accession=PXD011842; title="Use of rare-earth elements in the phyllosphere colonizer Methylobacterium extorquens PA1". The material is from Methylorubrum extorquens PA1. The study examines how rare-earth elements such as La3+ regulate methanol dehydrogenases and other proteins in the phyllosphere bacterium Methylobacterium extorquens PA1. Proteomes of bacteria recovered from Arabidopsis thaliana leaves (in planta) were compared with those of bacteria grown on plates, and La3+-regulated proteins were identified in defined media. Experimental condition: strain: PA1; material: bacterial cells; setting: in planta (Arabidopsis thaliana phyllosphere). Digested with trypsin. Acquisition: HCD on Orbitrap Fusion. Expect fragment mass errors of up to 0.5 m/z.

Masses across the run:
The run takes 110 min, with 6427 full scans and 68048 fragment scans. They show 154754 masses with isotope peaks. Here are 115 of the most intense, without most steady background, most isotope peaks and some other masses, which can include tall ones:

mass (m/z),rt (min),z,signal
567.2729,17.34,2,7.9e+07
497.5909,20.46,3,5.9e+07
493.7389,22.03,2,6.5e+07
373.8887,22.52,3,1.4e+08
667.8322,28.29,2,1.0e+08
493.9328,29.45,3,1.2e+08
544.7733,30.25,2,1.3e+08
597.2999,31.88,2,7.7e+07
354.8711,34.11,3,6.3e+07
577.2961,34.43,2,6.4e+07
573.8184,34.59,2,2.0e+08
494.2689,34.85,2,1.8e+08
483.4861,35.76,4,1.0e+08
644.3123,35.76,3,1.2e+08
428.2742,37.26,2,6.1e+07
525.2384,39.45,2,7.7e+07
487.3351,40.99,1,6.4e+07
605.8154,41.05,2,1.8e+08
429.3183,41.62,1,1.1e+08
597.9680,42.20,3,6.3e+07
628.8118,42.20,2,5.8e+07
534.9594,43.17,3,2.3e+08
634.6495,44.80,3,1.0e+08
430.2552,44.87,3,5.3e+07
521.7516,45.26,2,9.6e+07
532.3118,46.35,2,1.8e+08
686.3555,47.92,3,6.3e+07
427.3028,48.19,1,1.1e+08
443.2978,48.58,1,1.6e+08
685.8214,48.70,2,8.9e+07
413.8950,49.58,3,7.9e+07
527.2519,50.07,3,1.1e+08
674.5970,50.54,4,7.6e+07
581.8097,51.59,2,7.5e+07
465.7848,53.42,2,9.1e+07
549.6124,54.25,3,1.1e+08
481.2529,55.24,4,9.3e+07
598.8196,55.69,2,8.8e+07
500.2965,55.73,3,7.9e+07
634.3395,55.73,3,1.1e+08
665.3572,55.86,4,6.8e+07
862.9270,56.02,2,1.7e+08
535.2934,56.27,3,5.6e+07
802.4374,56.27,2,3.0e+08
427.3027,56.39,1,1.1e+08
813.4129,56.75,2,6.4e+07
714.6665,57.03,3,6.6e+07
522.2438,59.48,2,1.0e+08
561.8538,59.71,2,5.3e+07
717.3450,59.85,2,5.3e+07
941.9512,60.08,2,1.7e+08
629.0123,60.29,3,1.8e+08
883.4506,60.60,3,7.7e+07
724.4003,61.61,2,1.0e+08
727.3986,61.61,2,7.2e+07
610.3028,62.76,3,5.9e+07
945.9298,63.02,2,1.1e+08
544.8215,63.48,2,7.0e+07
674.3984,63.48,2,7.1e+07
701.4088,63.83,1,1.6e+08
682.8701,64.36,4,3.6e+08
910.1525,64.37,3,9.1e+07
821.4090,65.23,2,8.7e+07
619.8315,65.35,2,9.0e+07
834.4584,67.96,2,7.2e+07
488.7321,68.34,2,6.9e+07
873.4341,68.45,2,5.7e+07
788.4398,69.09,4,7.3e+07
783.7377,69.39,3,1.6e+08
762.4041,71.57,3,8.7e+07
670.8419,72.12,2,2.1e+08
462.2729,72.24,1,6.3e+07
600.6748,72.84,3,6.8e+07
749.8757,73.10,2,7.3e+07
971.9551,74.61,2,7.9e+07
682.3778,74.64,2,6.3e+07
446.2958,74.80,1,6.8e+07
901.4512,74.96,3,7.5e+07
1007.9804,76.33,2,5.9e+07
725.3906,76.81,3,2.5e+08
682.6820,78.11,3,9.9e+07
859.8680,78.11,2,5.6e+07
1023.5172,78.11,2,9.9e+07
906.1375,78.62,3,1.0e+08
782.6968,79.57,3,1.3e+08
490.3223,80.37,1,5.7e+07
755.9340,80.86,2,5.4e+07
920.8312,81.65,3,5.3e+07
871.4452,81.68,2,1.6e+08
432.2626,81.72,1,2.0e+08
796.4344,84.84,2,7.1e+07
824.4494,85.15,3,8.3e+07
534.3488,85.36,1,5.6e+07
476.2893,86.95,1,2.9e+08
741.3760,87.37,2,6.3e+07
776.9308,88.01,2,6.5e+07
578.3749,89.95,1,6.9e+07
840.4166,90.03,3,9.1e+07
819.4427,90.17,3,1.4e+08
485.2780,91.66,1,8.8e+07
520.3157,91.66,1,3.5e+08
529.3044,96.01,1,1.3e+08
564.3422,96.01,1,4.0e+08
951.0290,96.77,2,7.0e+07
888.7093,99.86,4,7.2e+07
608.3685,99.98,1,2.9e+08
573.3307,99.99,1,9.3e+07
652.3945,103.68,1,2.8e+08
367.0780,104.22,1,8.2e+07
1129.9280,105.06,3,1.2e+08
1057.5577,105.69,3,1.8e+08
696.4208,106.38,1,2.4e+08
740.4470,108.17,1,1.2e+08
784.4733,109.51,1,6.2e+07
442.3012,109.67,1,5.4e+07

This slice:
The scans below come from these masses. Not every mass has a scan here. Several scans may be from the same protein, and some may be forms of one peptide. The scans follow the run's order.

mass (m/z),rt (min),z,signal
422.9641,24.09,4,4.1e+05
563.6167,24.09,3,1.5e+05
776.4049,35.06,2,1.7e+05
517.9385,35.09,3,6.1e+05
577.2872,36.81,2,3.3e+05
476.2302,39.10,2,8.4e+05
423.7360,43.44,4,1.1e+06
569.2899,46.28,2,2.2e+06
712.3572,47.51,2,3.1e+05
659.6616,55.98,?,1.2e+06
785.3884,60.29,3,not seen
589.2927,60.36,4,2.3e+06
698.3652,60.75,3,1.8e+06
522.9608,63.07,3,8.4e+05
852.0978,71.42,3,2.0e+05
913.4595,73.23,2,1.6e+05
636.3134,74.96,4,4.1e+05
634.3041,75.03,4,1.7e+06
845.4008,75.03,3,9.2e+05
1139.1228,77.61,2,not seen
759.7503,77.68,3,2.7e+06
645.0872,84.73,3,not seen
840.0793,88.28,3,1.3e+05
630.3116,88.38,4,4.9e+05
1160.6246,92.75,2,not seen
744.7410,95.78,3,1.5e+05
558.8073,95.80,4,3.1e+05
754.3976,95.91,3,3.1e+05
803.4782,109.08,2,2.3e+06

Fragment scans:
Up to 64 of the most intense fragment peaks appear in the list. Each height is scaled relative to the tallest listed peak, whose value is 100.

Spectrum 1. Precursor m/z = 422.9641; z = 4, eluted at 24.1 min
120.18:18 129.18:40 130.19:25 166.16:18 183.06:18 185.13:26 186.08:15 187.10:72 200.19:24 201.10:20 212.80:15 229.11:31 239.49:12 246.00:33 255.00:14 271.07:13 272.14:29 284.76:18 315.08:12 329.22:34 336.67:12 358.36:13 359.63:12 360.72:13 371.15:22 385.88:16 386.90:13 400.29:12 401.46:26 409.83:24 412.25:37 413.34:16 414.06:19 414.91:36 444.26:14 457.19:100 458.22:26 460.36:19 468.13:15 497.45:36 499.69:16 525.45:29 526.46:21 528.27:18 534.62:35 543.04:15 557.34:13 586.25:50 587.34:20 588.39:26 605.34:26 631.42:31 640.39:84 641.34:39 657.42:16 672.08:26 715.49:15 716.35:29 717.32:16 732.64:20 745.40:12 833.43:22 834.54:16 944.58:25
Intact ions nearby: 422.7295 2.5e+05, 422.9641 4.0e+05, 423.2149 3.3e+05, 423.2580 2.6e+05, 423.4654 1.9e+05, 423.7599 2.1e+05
Fragment ions: F immonium at 120.18 | b2-NH3 at 183.06 | b2 at 200.19 | y4^2+ at 229.11 | y2 at 272.14 | y3 at 400.29 | y4 at 457.19 | y4 13C at 458.22 | y13^3+ at 497.45 | y5 at 586.25 | y5 13C at 587.34 | y6 at 657.42 | y12^2+ at 672.08 | y13^2+ at 745.40
Likeliest peptide: AQFDRGEIDAEGKPR (99%)
From: DnaJ domain-containing protein (KEC54_24030, A0A2N9AKA5, Methylorubrum extorquens)

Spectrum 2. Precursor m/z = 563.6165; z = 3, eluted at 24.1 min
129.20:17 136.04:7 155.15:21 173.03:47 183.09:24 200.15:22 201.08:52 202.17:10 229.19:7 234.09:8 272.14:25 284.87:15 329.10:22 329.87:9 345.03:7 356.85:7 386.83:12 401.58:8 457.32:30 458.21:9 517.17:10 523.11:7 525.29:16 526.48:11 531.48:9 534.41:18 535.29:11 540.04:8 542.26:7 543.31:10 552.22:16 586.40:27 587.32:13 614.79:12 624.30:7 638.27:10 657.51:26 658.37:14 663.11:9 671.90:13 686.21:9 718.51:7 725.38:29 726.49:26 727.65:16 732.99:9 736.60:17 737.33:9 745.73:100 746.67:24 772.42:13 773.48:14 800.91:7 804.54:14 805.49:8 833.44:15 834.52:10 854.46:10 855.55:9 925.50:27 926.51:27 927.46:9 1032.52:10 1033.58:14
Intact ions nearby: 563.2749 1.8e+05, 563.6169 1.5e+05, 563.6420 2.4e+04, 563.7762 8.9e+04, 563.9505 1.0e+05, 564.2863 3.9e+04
The same neutral mass as scan 1, in a different charge state and at about the same time. Recurring here: scan 1's b2, y2, y4, y4^2+, y5, y6, y12^2+ and y13^2+.
Fragment ions: b2-NH3 at 183.09 | b2 at 200.15 | y3^2+ at 201.08 | y4^2+ at 229.19 | y2 at 272.14 | y7^2+ at 386.83 | y4 at 457.32 | y4 13C at 458.21 | y14^3+ at 540.04 | b10-H2O^2+ at 543.31 | b10^2+ at 552.22 | y5 at 586.40 | y5 13C at 587.32 | y6 at 657.51 | y12^2+ at 671.90 | y13^2+ at 745.73 | y7 at 772.42 | b7 at 804.54 | b7 13C at 805.49 | b9 at 1032.52
Likeliest peptide: AQFDRGEIDAEGKPR (99%)
From: DnaJ domain-containing protein (KEC54_24030, A0A2N9AKA5, Methylorubrum extorquens)

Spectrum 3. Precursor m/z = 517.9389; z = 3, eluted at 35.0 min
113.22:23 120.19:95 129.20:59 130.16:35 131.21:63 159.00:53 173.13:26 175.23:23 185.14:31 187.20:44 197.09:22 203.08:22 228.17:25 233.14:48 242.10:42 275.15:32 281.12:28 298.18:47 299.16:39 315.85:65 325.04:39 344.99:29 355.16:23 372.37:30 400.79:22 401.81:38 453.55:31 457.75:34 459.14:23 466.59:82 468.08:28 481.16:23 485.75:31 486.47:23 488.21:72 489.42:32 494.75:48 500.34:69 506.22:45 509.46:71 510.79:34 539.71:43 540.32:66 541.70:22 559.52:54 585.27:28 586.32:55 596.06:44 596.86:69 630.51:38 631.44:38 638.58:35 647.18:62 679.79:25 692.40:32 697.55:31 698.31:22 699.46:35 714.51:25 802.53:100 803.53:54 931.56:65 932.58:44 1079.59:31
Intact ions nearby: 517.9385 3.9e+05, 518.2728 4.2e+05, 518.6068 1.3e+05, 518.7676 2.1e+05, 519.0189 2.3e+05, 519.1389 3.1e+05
Fragment ions: F immonium at 120.19 | y1-H2O at 129.20 | a2 at 131.21 | b2 at 159.00 | y2 at 275.15 | y8^2+ at 401.81 | y9^2+ at 466.59 | y4 at 488.21 | y10^2+ at 539.71 | y5 at 559.52 | y6 at 630.51 | y12^2+ at 647.18 | y13^2+ at 697.55 | y8 at 802.53 | y8 13C at 803.53 | y9 at 931.56 | y9 13C at 932.58
Likeliest peptide: GTTTLFEGDAANVKK (99%)
From: Large ribosomal subunit protein bL35 (rpmI, A9W370, Methylorubrum extorquens)

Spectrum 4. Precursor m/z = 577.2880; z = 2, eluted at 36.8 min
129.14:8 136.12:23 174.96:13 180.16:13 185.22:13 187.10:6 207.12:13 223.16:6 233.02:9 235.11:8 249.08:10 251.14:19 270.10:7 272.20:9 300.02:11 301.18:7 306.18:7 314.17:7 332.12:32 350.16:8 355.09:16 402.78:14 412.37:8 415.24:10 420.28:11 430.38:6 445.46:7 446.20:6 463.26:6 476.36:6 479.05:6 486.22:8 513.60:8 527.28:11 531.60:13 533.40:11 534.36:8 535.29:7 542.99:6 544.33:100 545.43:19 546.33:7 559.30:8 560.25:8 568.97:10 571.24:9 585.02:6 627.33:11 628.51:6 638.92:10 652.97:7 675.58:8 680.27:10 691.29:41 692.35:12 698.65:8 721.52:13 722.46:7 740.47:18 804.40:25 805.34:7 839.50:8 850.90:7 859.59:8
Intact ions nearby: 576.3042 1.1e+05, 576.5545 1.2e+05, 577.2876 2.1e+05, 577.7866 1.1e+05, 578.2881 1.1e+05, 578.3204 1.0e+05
Fragment ions: a2 at 223.16 | b2-H2O at 233.02 | b2 at 251.14 | b3-H2O at 332.12 | b3 at 350.16 | y7^2+ at 402.78 | b4-NH3 at 446.20 | b4 at 463.26 | y5-NH3 at 527.28 | y5 at 544.33 | y5 13C at 545.43 | y6 at 691.29 | y6 13C at 692.35 | y7 at 804.40 | y7 13C at 805.34
Likeliest peptide: YSVLM[Oxidation]PNTGR (99%)
From: Ribonuclease E (rne, B7KYL2, Methylorubrum extorquens)

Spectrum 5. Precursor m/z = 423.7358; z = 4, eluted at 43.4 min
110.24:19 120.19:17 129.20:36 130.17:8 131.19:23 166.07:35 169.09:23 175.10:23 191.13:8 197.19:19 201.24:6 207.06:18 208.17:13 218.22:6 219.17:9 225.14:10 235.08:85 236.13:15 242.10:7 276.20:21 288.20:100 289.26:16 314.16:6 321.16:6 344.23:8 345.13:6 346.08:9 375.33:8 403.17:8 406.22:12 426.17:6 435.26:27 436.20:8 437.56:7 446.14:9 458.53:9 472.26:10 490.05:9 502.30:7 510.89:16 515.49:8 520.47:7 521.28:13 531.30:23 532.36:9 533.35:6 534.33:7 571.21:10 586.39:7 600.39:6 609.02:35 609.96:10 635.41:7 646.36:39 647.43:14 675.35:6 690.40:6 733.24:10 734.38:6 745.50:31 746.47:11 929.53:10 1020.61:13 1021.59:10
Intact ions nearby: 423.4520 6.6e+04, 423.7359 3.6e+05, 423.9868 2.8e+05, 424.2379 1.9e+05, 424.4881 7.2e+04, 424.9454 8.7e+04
Fragment ions: H immonium at 110.24 | F immonium at 120.19 | y1 at 175.10 | b2-NH3 at 225.14 | b2 at 242.10 | y2 at 288.20 | b3-H2O at 321.16 | y3 at 403.17 | y8^2+ at 437.56 | y9^2+ at 510.89 | y5 at 531.30 | y5 13C at 532.36 | y11^2+ at 609.02 | y6 at 646.36 | y6 13C at 647.43 | y7 at 745.50 | y7 13C at 746.47 | b8-H2O at 929.53 | y9 at 1020.61 | y9 13C at 1021.59
Likeliest peptide: IQPHPVFKVDGADLR (99%)
From: DnaJ domain-containing protein (KEC54_24030, A0A2N9AKA5, Methylorubrum extorquens)

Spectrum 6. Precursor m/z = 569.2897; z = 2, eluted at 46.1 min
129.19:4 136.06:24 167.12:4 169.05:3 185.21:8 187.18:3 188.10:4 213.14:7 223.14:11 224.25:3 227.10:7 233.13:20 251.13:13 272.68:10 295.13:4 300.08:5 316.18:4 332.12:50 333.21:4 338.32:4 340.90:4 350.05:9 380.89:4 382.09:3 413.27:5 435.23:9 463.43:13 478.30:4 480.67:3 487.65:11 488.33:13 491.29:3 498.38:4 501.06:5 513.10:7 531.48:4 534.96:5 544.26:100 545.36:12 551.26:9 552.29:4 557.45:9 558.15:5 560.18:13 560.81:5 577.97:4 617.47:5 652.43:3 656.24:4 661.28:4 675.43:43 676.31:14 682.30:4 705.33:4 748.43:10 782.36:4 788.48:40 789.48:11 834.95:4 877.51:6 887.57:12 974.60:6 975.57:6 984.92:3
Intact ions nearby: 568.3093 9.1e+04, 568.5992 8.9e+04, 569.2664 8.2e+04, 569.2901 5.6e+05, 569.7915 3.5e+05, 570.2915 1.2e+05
Relative to scan 4, this peptide measures about 16.00 Da lighter. Recurring here: that scan's b2, b4 and y5. Shifted by that mass: that scan's y6 to 675.43, y7 to 788.48.
Fragment ions: a2 at 223.14 | b2-H2O at 233.13 | b2 at 251.13 | y5^2+ at 272.68 | y3-NH3 at 316.18 | b3-H2O at 332.12 | y6^2+ at 338.32 | a4 or y8-H2O^2+ at 435.23 | b4 at 463.43 | y5 at 544.26 | y5 13C at 545.36 | precursor-H2O^2+ at 560.18 | y6 at 675.43 | y6 13C at 676.31 | y7 at 788.48 | y7 13C at 789.48 | y8 at 887.57 | y9 at 974.60
Likeliest peptide: YSVLMPNTGR (99%)
From: Ribonuclease E (rne, B7KYL2, Methylorubrum extorquens)

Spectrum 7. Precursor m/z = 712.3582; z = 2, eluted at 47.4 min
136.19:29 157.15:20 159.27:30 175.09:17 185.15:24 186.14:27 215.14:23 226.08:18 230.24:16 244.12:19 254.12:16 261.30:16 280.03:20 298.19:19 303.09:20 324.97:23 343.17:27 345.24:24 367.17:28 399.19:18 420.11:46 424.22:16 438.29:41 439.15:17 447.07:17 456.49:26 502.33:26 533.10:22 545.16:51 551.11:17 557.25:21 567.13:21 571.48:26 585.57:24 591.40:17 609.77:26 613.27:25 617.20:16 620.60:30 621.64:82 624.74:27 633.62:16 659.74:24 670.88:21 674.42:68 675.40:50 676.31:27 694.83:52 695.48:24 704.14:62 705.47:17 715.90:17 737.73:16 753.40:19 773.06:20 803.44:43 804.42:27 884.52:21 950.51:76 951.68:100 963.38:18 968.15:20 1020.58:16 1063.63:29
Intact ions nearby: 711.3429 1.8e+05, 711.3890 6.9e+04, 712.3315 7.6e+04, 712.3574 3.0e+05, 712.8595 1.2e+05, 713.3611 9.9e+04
Compared with scan 3, the neutral mass is about 128.09 Da lighter. Recurring here: scan 3's b2. Moved by the same mass, divided by the ion's charge: scan 3's y6 to 502.33 (y5 here), y8 to 674.42 (y7 here), y9 to 803.44 (y8 here), y13^2+ to 633.62 (y12^2+ here).
Fragment ions: b2 at 159.27 | b4-H2O or y3-NH3 at 343.17 | y5 at 502.33 | y12^2+ at 633.62 | y7 at 674.42 | y8 at 803.44 | y8 13C at 804.42 | y9 at 950.51 | y10 at 1063.63
Likeliest peptide: GTTTLFEGDAANVK (98%)
From: Large ribosomal subunit protein bL35 (rpmI, A9W370, Methylorubrum extorquens)

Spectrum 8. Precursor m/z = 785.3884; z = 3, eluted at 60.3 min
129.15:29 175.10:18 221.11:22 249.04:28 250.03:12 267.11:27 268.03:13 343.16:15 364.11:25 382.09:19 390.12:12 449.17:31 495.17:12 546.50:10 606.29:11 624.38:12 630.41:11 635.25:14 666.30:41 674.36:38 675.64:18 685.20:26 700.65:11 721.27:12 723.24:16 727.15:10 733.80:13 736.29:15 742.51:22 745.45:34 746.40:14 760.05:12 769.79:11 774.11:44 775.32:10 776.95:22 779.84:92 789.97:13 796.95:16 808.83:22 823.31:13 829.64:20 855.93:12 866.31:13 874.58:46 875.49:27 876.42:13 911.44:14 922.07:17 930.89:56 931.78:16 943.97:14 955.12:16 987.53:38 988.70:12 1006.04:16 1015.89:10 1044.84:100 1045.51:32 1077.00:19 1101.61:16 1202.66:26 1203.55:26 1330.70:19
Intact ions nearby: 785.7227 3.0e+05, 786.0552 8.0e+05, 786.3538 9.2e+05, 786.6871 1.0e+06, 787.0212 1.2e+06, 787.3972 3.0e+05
Fragment ions: y1 at 175.10 | b2-H2O at 249.04 | b2 at 267.11 | b3-H2O at 364.11 | b3 at 382.09 | b4 at 495.17 | b5-H2O at 606.29 | b5 at 624.38 | y12^2+ at 666.30 | y6 at 674.36 | b6-H2O at 721.27 | y20^3+ at 742.51 | y7 at 745.45 | y7 13C at 746.40 | y16^2+ at 866.31 | y8 at 874.58 | y8 13C at 875.49 | b8 at 911.44 | y17^2+ at 930.89 | y9 at 987.53 | y9 13C at 988.70 | y19^2+ at 1044.84 | y10 at 1101.61 | y11 at 1202.66 | y12 at 1330.70
Likeliest peptide: EHDIEDTALKTNLEAAEEVAR (99%)
From: Ribonuclease E (rne, B7KYL2, Methylorubrum extorquens)

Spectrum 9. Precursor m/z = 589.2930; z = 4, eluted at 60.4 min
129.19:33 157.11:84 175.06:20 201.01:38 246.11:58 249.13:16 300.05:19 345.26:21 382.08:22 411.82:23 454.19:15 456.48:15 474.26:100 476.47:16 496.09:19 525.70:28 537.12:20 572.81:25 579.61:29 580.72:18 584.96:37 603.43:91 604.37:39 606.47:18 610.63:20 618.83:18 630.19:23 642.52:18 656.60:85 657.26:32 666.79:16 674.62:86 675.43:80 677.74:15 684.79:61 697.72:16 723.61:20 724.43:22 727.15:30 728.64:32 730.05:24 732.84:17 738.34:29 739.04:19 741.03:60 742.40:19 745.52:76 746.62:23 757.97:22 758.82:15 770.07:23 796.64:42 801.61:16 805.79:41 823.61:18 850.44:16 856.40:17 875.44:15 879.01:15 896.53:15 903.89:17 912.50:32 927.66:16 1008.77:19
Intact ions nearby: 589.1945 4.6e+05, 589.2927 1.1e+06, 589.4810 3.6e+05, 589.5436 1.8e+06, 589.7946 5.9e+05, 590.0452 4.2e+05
The same neutral mass as scan 8, at another charge and at about the same time. Shared peaks include that scan's b3, y1, y6 and y7.
Fragment ions: y1-H2O at 157.11 | y1 at 175.06 | y2 at 246.11 | b2-H2O at 249.13 | y3 at 345.26 | b3 at 382.08 | b8^2+ or y4-H2O at 456.48 | y4 at 474.26 | y5 at 603.43 | y5 13C at 604.37 | y6 at 674.62 | b12^2+ at 684.79 | b13^2+ at 741.03 | y7 at 745.52 | y7 13C at 746.62 | y14^2+ at 757.97 | b14-H2O^2+ at 796.64 | b14^2+ at 805.79
Likeliest peptide: EHDIEDTALKTNLEAAEEVAR (99%)
From: Ribonuclease E (rne, B7KYL2, Methylorubrum extorquens)

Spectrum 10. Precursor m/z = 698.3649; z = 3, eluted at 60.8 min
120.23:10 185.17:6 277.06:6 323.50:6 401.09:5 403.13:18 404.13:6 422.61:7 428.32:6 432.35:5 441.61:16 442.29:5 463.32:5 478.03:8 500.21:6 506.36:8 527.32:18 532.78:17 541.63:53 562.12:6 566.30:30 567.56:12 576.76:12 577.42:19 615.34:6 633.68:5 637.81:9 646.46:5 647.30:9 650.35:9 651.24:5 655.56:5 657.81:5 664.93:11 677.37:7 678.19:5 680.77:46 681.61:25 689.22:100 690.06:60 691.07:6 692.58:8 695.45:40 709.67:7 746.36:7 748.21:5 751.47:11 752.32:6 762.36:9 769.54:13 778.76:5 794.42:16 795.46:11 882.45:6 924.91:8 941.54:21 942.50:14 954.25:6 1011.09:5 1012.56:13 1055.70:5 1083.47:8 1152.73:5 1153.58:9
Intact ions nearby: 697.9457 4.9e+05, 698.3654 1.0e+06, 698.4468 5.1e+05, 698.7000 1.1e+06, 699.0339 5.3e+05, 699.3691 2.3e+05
Fragment ions: F immonium at 120.23 | y4 at 403.13 | y4 13C at 404.13 | a4 at 428.32 | b10^2+ at 541.63 | y5 at 566.30 | b11^2+ at 576.76 | b12^2+ at 650.35 | y6-H2O at 677.37 | precursor-H2O^3+ at 692.58 | y6 at 695.45 | b7-H2O at 751.47 | b7-H2O 13C at 752.32 | b7 at 769.54 | y7 at 794.42 | b8 at 882.45 | y8 at 941.54 | y8 13C at 942.50 | y9 at 1012.56 | y10 at 1083.47 | b11 at 1152.73
Likeliest peptide: VTRVEPSLQAAFVEYGGNR (99%)
From: Ribonuclease E (rne, B7KYL2, Methylorubrum extorquens)

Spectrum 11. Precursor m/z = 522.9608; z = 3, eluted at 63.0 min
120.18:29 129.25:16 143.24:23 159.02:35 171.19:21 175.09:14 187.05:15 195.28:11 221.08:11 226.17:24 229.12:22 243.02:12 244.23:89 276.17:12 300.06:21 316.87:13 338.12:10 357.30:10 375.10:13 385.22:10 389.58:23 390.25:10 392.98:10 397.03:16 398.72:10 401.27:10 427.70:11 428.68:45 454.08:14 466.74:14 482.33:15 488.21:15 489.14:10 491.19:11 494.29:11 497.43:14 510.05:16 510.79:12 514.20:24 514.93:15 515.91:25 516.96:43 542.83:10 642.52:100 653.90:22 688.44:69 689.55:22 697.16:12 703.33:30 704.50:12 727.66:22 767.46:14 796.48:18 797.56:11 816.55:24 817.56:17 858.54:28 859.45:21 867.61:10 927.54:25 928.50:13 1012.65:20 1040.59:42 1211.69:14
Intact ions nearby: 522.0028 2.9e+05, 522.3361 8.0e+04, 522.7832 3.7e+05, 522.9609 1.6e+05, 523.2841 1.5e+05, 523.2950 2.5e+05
Fragment ions: b2 at 171.19 | y2-H2O at 226.17 | y2 at 244.23 | y3 at 357.30 | y7^2+ at 401.27 | y12^3+ at 428.68 | y4 at 488.21 | b10^2+ at 491.19 | precursor-H2O^3+ at 516.96 | y12^2+ at 642.52 | y14^2+ at 727.66
Likeliest peptide: IGLPGGRDVDVMIPK (95%)
From: DnaJ domain-containing protein (KEC54_24030, A0A2N9AKA5, Methylorubrum extorquens)

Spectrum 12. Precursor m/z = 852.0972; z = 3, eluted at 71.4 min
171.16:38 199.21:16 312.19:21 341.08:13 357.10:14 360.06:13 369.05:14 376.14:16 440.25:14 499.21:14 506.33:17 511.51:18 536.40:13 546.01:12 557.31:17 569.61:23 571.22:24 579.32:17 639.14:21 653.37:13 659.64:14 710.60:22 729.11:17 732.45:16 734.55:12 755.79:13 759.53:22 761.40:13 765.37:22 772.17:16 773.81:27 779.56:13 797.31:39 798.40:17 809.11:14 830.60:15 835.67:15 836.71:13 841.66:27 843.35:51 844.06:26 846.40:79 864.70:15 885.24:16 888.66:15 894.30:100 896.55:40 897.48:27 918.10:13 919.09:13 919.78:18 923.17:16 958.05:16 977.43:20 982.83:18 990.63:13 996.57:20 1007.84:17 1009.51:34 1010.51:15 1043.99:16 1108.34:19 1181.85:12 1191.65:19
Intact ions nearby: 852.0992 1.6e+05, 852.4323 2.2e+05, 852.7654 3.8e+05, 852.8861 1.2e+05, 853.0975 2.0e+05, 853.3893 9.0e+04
Fragment ions: b3^2+ at 171.16 | b3 at 341.08 | y4-H2O at 506.33 | y5 at 653.37 | b11^2+ at 659.64 | b6 at 732.45 | y7 at 797.31 | y7 13C at 798.40 | y8 at 896.55 | y8 13C at 897.48 | b16^2+ at 923.17 | y9 at 1009.51 | y9 13C at 1010.51
Likeliest peptide: AIRDLYNKDLDEVLVSGEDAYR (99%)
From: Ribonuclease E (rne, B7KYL2, Methylorubrum extorquens)

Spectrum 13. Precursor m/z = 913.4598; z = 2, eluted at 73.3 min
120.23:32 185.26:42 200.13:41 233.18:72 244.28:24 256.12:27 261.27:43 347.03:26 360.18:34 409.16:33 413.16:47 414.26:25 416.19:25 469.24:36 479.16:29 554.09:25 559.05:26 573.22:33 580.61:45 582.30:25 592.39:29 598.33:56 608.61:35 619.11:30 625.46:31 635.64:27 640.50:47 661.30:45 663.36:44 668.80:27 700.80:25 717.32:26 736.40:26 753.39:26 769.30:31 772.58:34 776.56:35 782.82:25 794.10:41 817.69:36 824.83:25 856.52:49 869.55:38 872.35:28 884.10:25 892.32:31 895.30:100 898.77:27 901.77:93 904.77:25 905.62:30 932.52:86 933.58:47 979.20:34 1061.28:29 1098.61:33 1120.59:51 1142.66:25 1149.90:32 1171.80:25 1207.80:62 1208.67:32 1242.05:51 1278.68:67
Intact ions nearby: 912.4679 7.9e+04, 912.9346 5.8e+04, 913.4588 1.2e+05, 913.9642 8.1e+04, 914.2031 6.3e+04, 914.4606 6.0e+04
Fragment ions: a2 at 233.18 | b2 at 261.27 | y6 at 592.39 | y7 at 663.36 | y8 at 776.56 | precursor-H2O^2+ at 904.77 | y10 at 932.52 | y10 13C at 933.58 | y12 at 1120.59 | y13 at 1207.80 | y13 13C at 1208.67 | y14 at 1278.68
Likeliest peptide: FLSTVASGMGVLASSGADR (90%)
From: TetR/AcrR family transcriptional regulator (KEC54_25170, A0AAX3WG54, Methylorubrum extorquens)

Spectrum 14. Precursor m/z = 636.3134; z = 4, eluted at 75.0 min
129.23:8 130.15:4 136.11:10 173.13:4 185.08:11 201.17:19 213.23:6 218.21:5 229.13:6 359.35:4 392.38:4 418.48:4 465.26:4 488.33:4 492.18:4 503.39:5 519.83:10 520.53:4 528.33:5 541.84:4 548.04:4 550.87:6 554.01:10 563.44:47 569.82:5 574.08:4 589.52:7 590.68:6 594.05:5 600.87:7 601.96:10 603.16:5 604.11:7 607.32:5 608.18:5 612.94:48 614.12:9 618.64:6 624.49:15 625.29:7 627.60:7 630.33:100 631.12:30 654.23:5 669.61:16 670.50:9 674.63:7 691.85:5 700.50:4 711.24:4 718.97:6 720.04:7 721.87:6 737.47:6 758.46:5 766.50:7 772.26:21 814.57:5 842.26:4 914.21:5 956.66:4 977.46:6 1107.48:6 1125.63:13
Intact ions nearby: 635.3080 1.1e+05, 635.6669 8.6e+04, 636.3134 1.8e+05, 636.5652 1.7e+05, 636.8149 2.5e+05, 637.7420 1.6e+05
Fragment ions: y1-H2O at 129.23 | Y immonium at 136.11 | a2 or y2-NH3 at 201.17 | y2 at 218.21 | b2 at 229.13 | b3 at 392.38 | y4 at 503.39 | y9^2+ at 519.83 | b9^2+ at 554.01 | y10^2+ at 563.44 | y11^2+ at 612.94 | y12^2+ at 669.61 | y13^2+ at 718.97 | y6 at 737.47 | y20^3+ or b14-H2O^2+ at 772.26 | b8 at 977.46 | y10-H2O at 1107.48 | y10 at 1125.63
Likeliest peptide: DLYNKDLDEVLVSGEDAYREAK (99%)
From: Ribonuclease E (rne, B7KYL2, Methylorubrum extorquens)

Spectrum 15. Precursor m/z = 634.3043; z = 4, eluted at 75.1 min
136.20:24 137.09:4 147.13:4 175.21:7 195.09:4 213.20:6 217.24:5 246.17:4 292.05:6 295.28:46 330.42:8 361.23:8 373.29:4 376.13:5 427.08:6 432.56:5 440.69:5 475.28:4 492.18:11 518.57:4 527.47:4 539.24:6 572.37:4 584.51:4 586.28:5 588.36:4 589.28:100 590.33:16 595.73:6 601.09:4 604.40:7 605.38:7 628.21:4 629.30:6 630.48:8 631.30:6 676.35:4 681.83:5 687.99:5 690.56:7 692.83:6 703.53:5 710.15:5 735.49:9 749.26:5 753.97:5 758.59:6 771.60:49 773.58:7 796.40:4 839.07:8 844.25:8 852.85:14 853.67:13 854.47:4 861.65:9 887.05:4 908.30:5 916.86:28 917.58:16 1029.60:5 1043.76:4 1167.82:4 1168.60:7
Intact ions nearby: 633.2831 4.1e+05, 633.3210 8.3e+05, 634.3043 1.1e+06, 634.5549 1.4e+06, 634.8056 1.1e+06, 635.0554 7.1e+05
Fragment ions: Y immonium at 136.20 | y1 at 175.21 | b2 at 195.09 | y5^2+ at 295.28 | y3 at 361.23 | y4-NH3 at 475.28 | y4 at 492.18 | y5 at 589.28 | y5 13C at 590.33 | b13^2+ at 771.60 | b14-H2O^2+ or b14-NH3^2+ at 844.25 | b14^2+ at 852.85 | b15^2+ at 916.86 | b9 at 1029.60
Likeliest peptide: HGFLAFNEIHPDYYQIPMADR (98%)
From: Ribonuclease E (rne, B7KYL2, Methylorubrum extorquens)

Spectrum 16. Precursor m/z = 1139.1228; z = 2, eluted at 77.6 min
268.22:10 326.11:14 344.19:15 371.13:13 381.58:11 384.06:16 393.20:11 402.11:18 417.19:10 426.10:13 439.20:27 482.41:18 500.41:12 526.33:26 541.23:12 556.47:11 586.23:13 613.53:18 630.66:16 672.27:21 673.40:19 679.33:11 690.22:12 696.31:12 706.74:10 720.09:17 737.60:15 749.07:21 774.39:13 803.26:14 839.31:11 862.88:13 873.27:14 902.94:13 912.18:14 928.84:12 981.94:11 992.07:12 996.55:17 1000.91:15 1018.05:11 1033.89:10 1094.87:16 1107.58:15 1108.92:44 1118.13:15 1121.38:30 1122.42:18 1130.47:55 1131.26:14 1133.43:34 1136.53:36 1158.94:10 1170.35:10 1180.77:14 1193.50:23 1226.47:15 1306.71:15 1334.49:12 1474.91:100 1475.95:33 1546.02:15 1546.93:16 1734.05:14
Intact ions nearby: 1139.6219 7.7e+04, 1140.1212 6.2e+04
Fragment ions: b3-H2O at 326.11 | b3 at 344.19 | b4-H2O at 439.20 | b5-H2O at 526.33 | b6-H2O at 613.53 | b8 at 803.26 | y19^2+ at 1018.05 | y9 at 1094.87 | precursor-H2O^2+ at 1130.47 | y10 at 1193.50 | y11 at 1306.71 | y13 at 1474.91 | y13 13C at 1475.95 | y14 at 1546.02 | y14 13C at 1546.93 | y16 at 1734.05
Likeliest peptide: ELTLSSTAPALVYEEGSLIKR (99%)
From: Ribonuclease E (rne, B7KYL2, Methylorubrum extorquens)

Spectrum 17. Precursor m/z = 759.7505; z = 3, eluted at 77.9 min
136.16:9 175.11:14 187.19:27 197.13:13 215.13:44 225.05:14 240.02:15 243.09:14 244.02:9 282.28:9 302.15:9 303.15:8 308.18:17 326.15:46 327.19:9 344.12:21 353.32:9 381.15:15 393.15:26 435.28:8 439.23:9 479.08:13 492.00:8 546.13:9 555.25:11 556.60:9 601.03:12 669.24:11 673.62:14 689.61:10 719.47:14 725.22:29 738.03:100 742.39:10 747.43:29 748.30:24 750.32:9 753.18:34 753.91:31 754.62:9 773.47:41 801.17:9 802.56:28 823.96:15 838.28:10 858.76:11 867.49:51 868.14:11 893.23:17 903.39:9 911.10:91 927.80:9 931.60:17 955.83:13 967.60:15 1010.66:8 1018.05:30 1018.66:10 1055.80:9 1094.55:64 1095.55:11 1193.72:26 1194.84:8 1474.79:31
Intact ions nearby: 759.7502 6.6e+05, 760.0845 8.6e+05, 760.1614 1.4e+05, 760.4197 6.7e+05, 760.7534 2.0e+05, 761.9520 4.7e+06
Same neutral mass as scan 16, at another charge and at about the same time. Recurring here: scan 16's b3, y9, y10, y13 and y19^2+.
Fragment ions: Y immonium at 136.16 | y1 at 175.11 | a2 at 215.13 | b2-H2O at 225.05 | b2 at 243.09 | b3-H2O at 326.15 | b3 at 344.12 | b4-H2O at 439.23 | y12^2+ at 689.61 | y13^2+ at 738.03 | precursor-H2O^3+ at 753.91 | y14^2+ at 773.47 | y7 at 802.56 | y15^2+ at 823.96 | y16^2+ at 867.49 | y17^2+ at 911.10 | y8 or b18^2+ at 931.60 | y18^2+ at 967.60 | y19^2+ at 1018.05 | y9 at 1094.55 | y9 13C at 1095.55 | y10 at 1193.72 | y10 13C at 1194.84 | y13 at 1474.79
Likeliest peptide: ELTLSSTAPALVYEEGSLIKR (99%)
From: Ribonuclease E (rne, B7KYL2, Methylorubrum extorquens)

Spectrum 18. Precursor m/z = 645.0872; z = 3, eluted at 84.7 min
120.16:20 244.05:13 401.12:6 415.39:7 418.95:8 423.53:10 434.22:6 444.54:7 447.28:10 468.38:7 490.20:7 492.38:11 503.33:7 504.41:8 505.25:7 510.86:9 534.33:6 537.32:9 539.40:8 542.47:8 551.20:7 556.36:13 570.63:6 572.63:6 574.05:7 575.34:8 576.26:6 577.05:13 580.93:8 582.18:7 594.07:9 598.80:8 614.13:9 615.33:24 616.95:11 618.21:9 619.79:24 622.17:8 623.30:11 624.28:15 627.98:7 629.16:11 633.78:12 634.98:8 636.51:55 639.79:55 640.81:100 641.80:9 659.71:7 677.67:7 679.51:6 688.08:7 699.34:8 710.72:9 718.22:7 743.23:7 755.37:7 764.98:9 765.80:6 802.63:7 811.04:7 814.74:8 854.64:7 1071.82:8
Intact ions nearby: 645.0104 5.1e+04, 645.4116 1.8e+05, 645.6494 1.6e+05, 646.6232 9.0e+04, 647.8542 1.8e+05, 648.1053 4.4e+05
Fragment ions: no ion series assigned
Likeliest peptide: not identified

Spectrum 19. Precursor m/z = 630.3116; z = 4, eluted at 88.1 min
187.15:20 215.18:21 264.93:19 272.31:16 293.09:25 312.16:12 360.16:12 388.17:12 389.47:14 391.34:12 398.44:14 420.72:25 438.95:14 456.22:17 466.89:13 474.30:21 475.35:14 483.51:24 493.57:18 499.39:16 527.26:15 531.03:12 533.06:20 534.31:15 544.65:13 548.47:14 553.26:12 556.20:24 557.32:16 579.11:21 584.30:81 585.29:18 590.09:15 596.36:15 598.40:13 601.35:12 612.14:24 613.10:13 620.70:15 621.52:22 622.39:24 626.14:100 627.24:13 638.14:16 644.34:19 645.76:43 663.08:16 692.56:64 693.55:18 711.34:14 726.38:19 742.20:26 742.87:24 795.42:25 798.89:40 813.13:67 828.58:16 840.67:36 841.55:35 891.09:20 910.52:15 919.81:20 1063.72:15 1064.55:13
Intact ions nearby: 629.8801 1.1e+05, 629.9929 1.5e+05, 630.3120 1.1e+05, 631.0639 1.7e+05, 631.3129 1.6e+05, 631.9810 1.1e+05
Fragment ions: b11^2+ at 398.44 | b6 at 456.22 | b7 at 527.26 | y5 at 579.11 | b8 at 584.30 | b8 13C at 585.29 | b15^2+ or b20^3+ at 598.40 | precursor-H2O^4+ at 626.14 | y18^3+ at 645.76 | y6 at 726.38 | b11 at 795.42 | y14^2+ at 813.13 | b19^2+ at 840.67 | y16^2+ at 891.09 | y17^2+ at 919.81 | b23^2+ or y9 at 1063.72
Likeliest peptide: RGGAGGAGPGGVGEDFISHIFGEAFR (90%)
From: DnaJ domain-containing protein (KEC54_24030, A0A2N9AKA5, Methylorubrum extorquens)

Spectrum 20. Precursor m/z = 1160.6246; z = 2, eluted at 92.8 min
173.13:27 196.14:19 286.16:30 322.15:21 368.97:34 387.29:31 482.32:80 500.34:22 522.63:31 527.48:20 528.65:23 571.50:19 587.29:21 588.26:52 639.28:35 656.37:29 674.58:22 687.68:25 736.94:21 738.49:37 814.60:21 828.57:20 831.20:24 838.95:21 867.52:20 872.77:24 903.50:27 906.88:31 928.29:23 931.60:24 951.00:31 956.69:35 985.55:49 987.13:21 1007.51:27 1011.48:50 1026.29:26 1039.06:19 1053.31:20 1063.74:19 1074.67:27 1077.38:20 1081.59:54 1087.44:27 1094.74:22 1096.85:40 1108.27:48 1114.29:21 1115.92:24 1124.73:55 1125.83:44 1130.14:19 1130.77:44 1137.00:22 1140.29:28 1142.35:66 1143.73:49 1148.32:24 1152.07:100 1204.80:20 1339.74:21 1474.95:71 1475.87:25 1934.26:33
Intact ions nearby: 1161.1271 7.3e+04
Fragment ions: b1 at 173.13 | b2 at 286.16 | b3 at 387.29 | b4-H2O at 482.32 | b4 at 500.34 | b5 at 587.29 | b6-H2O at 656.37 | b6 at 674.58 | b8-H2O at 828.57 | y16^2+ at 867.52 | y8 at 931.60 | y20^2+ at 1074.67 | y9 at 1094.74 | precursor-H2O^2+ at 1152.07 | y13 at 1474.95 | y13 13C at 1475.87 | y18 at 1934.26
Likeliest peptide: [Carbamyl]-ELTLSSTAPALVYEEGSLIKR (40%)
From: Ribonuclease E (rne, B7KYL2, Methylorubrum extorquens), if the peptide is right

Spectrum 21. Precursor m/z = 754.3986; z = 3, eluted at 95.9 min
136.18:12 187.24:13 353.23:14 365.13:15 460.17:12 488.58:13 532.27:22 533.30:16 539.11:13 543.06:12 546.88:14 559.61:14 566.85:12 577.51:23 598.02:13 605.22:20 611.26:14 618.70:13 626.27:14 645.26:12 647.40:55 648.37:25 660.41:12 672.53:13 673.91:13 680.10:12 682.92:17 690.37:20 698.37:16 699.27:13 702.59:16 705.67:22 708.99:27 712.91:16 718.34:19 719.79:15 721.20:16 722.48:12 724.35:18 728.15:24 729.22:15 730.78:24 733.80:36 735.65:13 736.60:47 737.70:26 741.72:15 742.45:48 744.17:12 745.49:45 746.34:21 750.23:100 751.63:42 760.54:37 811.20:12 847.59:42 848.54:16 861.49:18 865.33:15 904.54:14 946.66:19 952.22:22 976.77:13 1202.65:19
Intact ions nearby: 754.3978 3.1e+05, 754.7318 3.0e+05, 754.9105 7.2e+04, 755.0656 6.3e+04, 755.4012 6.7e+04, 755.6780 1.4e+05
Fragment ions: Y immonium at 136.18 | b4 at 365.13 | y5 at 532.27 | b6 at 577.51 | y6 at 647.40 | y6 13C at 648.37 | b7 at 690.37 | b15-H2O^2+ or y7-H2O at 742.45 | b15^2+ at 751.63 | y7 at 760.54 | y8 at 847.59 | y8 13C at 848.54 | y9 at 946.66 | b12 at 1202.65
Likeliest peptide: SGGYLVINPTEALVSIDVNSGR (90%)
From: Ribonuclease E (rne, B7KYL2, Methylorubrum extorquens)

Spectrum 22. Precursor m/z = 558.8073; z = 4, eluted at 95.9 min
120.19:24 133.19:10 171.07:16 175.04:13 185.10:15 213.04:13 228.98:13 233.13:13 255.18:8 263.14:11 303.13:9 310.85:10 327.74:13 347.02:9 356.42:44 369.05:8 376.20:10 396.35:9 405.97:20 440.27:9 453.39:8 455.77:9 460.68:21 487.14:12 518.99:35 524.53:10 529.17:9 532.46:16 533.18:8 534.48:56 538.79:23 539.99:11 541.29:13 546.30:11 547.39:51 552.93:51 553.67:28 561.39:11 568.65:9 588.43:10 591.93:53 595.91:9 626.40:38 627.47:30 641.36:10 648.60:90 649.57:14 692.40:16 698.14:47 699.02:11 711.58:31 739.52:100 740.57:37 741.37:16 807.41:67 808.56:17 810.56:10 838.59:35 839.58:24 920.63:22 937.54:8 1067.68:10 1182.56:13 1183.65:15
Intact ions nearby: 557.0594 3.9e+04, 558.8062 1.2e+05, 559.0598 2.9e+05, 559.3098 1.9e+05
Fragment ions: F immonium at 120.19 | y1 at 175.04 | y2 at 303.13 | y8^2+ at 534.48 | y4 at 561.39 | y9^2+ at 591.93 | b6 at 626.40 | y10^2+ at 648.60 | y5 at 692.40 | y11^2+ at 698.14 | b7 at 739.52 | b7 13C at 740.57 | y6 at 807.41 | y6 13C at 808.56 | a8 at 810.56 | b8 at 838.59 | b8 13C at 839.58 | y7 or b9-NH3 at 920.63 | b9 at 937.54 | y8 at 1067.68 | y9 at 1182.56
Likeliest peptide: LRDLAGLVVIDFIDMEEKR (99%)
From: Ribonuclease E (rne, B7KYL2, Methylorubrum extorquens)

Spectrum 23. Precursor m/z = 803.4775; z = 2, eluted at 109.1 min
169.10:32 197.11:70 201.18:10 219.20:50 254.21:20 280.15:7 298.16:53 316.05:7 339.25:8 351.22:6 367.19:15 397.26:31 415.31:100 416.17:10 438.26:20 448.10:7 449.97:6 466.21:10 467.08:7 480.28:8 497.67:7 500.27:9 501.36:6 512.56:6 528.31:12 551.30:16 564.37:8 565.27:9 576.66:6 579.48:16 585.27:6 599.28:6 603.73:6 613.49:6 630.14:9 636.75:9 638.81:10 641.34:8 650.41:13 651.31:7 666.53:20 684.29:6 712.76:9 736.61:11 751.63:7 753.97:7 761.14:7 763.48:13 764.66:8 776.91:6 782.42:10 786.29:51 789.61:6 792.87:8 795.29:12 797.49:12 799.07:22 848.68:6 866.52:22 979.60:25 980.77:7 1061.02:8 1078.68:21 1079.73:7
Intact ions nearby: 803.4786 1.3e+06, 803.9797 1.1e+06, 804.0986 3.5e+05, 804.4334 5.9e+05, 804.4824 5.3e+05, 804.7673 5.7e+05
Fragment ions: b4-H2O at 397.26 | b4 at 415.31 | b4 13C at 416.17 | a5 at 500.27 | b5 at 528.31 | b6 at 599.28 | y6 at 613.49 | y7-H2O at 666.53 | y7 at 684.29 | precursor-NH3^2+ at 795.29 | y8 at 797.49 | y11 at 1078.68
Likeliest peptide: LAETLAPLLAGGPARR (90%)
From: Lipid-A-disaccharide synthase (lpxB, A0AAX3WGX4, Methylorubrum extorquens)

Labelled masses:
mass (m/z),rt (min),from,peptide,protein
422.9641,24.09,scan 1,AQFDRGEIDAEGKPR,DnaJ domain-containing protein (A0A2N9AKA5)
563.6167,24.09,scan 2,AQFDRGEIDAEGKPR,DnaJ domain-containing protein (A0A2N9AKA5)
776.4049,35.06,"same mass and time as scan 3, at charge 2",GTTTLFEGDAANVKK,rpmI
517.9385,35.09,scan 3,GTTTLFEGDAANVKK,rpmI
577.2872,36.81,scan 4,YSVLM[Oxidation]PNTGR,rne
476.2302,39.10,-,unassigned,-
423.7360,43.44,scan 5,IQPHPVFKVDGADLR,DnaJ domain-containing protein (A0A2N9AKA5)
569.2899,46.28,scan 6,YSVLMPNTGR,rne
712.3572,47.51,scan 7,GTTTLFEGDAANVK,rpmI
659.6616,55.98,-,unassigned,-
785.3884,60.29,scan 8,EHDIEDTALKTNLEAAEEVAR,rne
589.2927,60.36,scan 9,EHDIEDTALKTNLEAAEEVAR,rne
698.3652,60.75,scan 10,VTRVEPSLQAAFVEYGGNR,rne
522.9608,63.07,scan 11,IGLPGGRDVDVMIPK,DnaJ domain-containing protein (A0A2N9AKA5)
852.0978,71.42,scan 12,AIRDLYNKDLDEVLVSGEDAYR,rne
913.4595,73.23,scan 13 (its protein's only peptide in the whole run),FLSTVASGMGVLASSGADR,TetR/AcrR family transcriptional regulator (A0AAX3WG54) (rests on one peptide)
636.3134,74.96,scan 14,DLYNKDLDEVLVSGEDAYREAK,rne
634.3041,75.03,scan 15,HGFLAFNEIHPDYYQIPMADR,rne
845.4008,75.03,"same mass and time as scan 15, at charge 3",HGFLAFNEIHPDYYQIPMADR,rne
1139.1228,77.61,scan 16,ELTLSSTAPALVYEEGSLIKR,rne
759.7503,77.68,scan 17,ELTLSSTAPALVYEEGSLIKR,rne
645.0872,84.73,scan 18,unassigned,-
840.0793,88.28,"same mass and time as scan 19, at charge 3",RGGAGGAGPGGVGEDFISHIFGEAFR,DnaJ domain-containing protein (A0A2N9AKA5)
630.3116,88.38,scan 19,RGGAGGAGPGGVGEDFISHIFGEAFR,DnaJ domain-containing protein (A0A2N9AKA5)
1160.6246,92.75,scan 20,[Carbamyl]-ELTLSSTAPALVYEEGSLIKR (only a guess),"rne, if the peptide is right"
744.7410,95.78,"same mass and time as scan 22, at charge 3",LRDLAGLVVIDFIDMEEKR,rne
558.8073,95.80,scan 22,LRDLAGLVVIDFIDMEEKR,rne
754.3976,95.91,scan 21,SGGYLVINPTEALVSIDVNSGR,rne
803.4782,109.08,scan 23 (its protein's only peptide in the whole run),LAETLAPLLAGGPARR,lpxB (rests on one peptide)

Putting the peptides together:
- Scans 1, 2, 5, 11 and 19: 4 peptides of DnaJ domain-containing protein (KEC54_24030, A0A2N9AKA5, Methylorubrum extorquens). These scans cover residues 61-75, 105-130, 167-181 and 213-227 of its 314 residues.
- Scans 3 and 7: 2 peptides of Large ribosomal subunit protein bL35 (rpmI, A9W370, Methylorubrum extorquens). These scans cover residues 46-60 of its 67 residues.
- Scans 4, 6, 8, 9, 10, 12, 14, 15, 16, 17, 21 and 22: 9 peptides of Ribonuclease E (rne, B7KYL2, Methylorubrum extorquens). These scans cover residues 48-87, 394-403, 465-510, 555-576, 580-600 and 604-622 of its 1046 residues. Scan 20 may belong here too.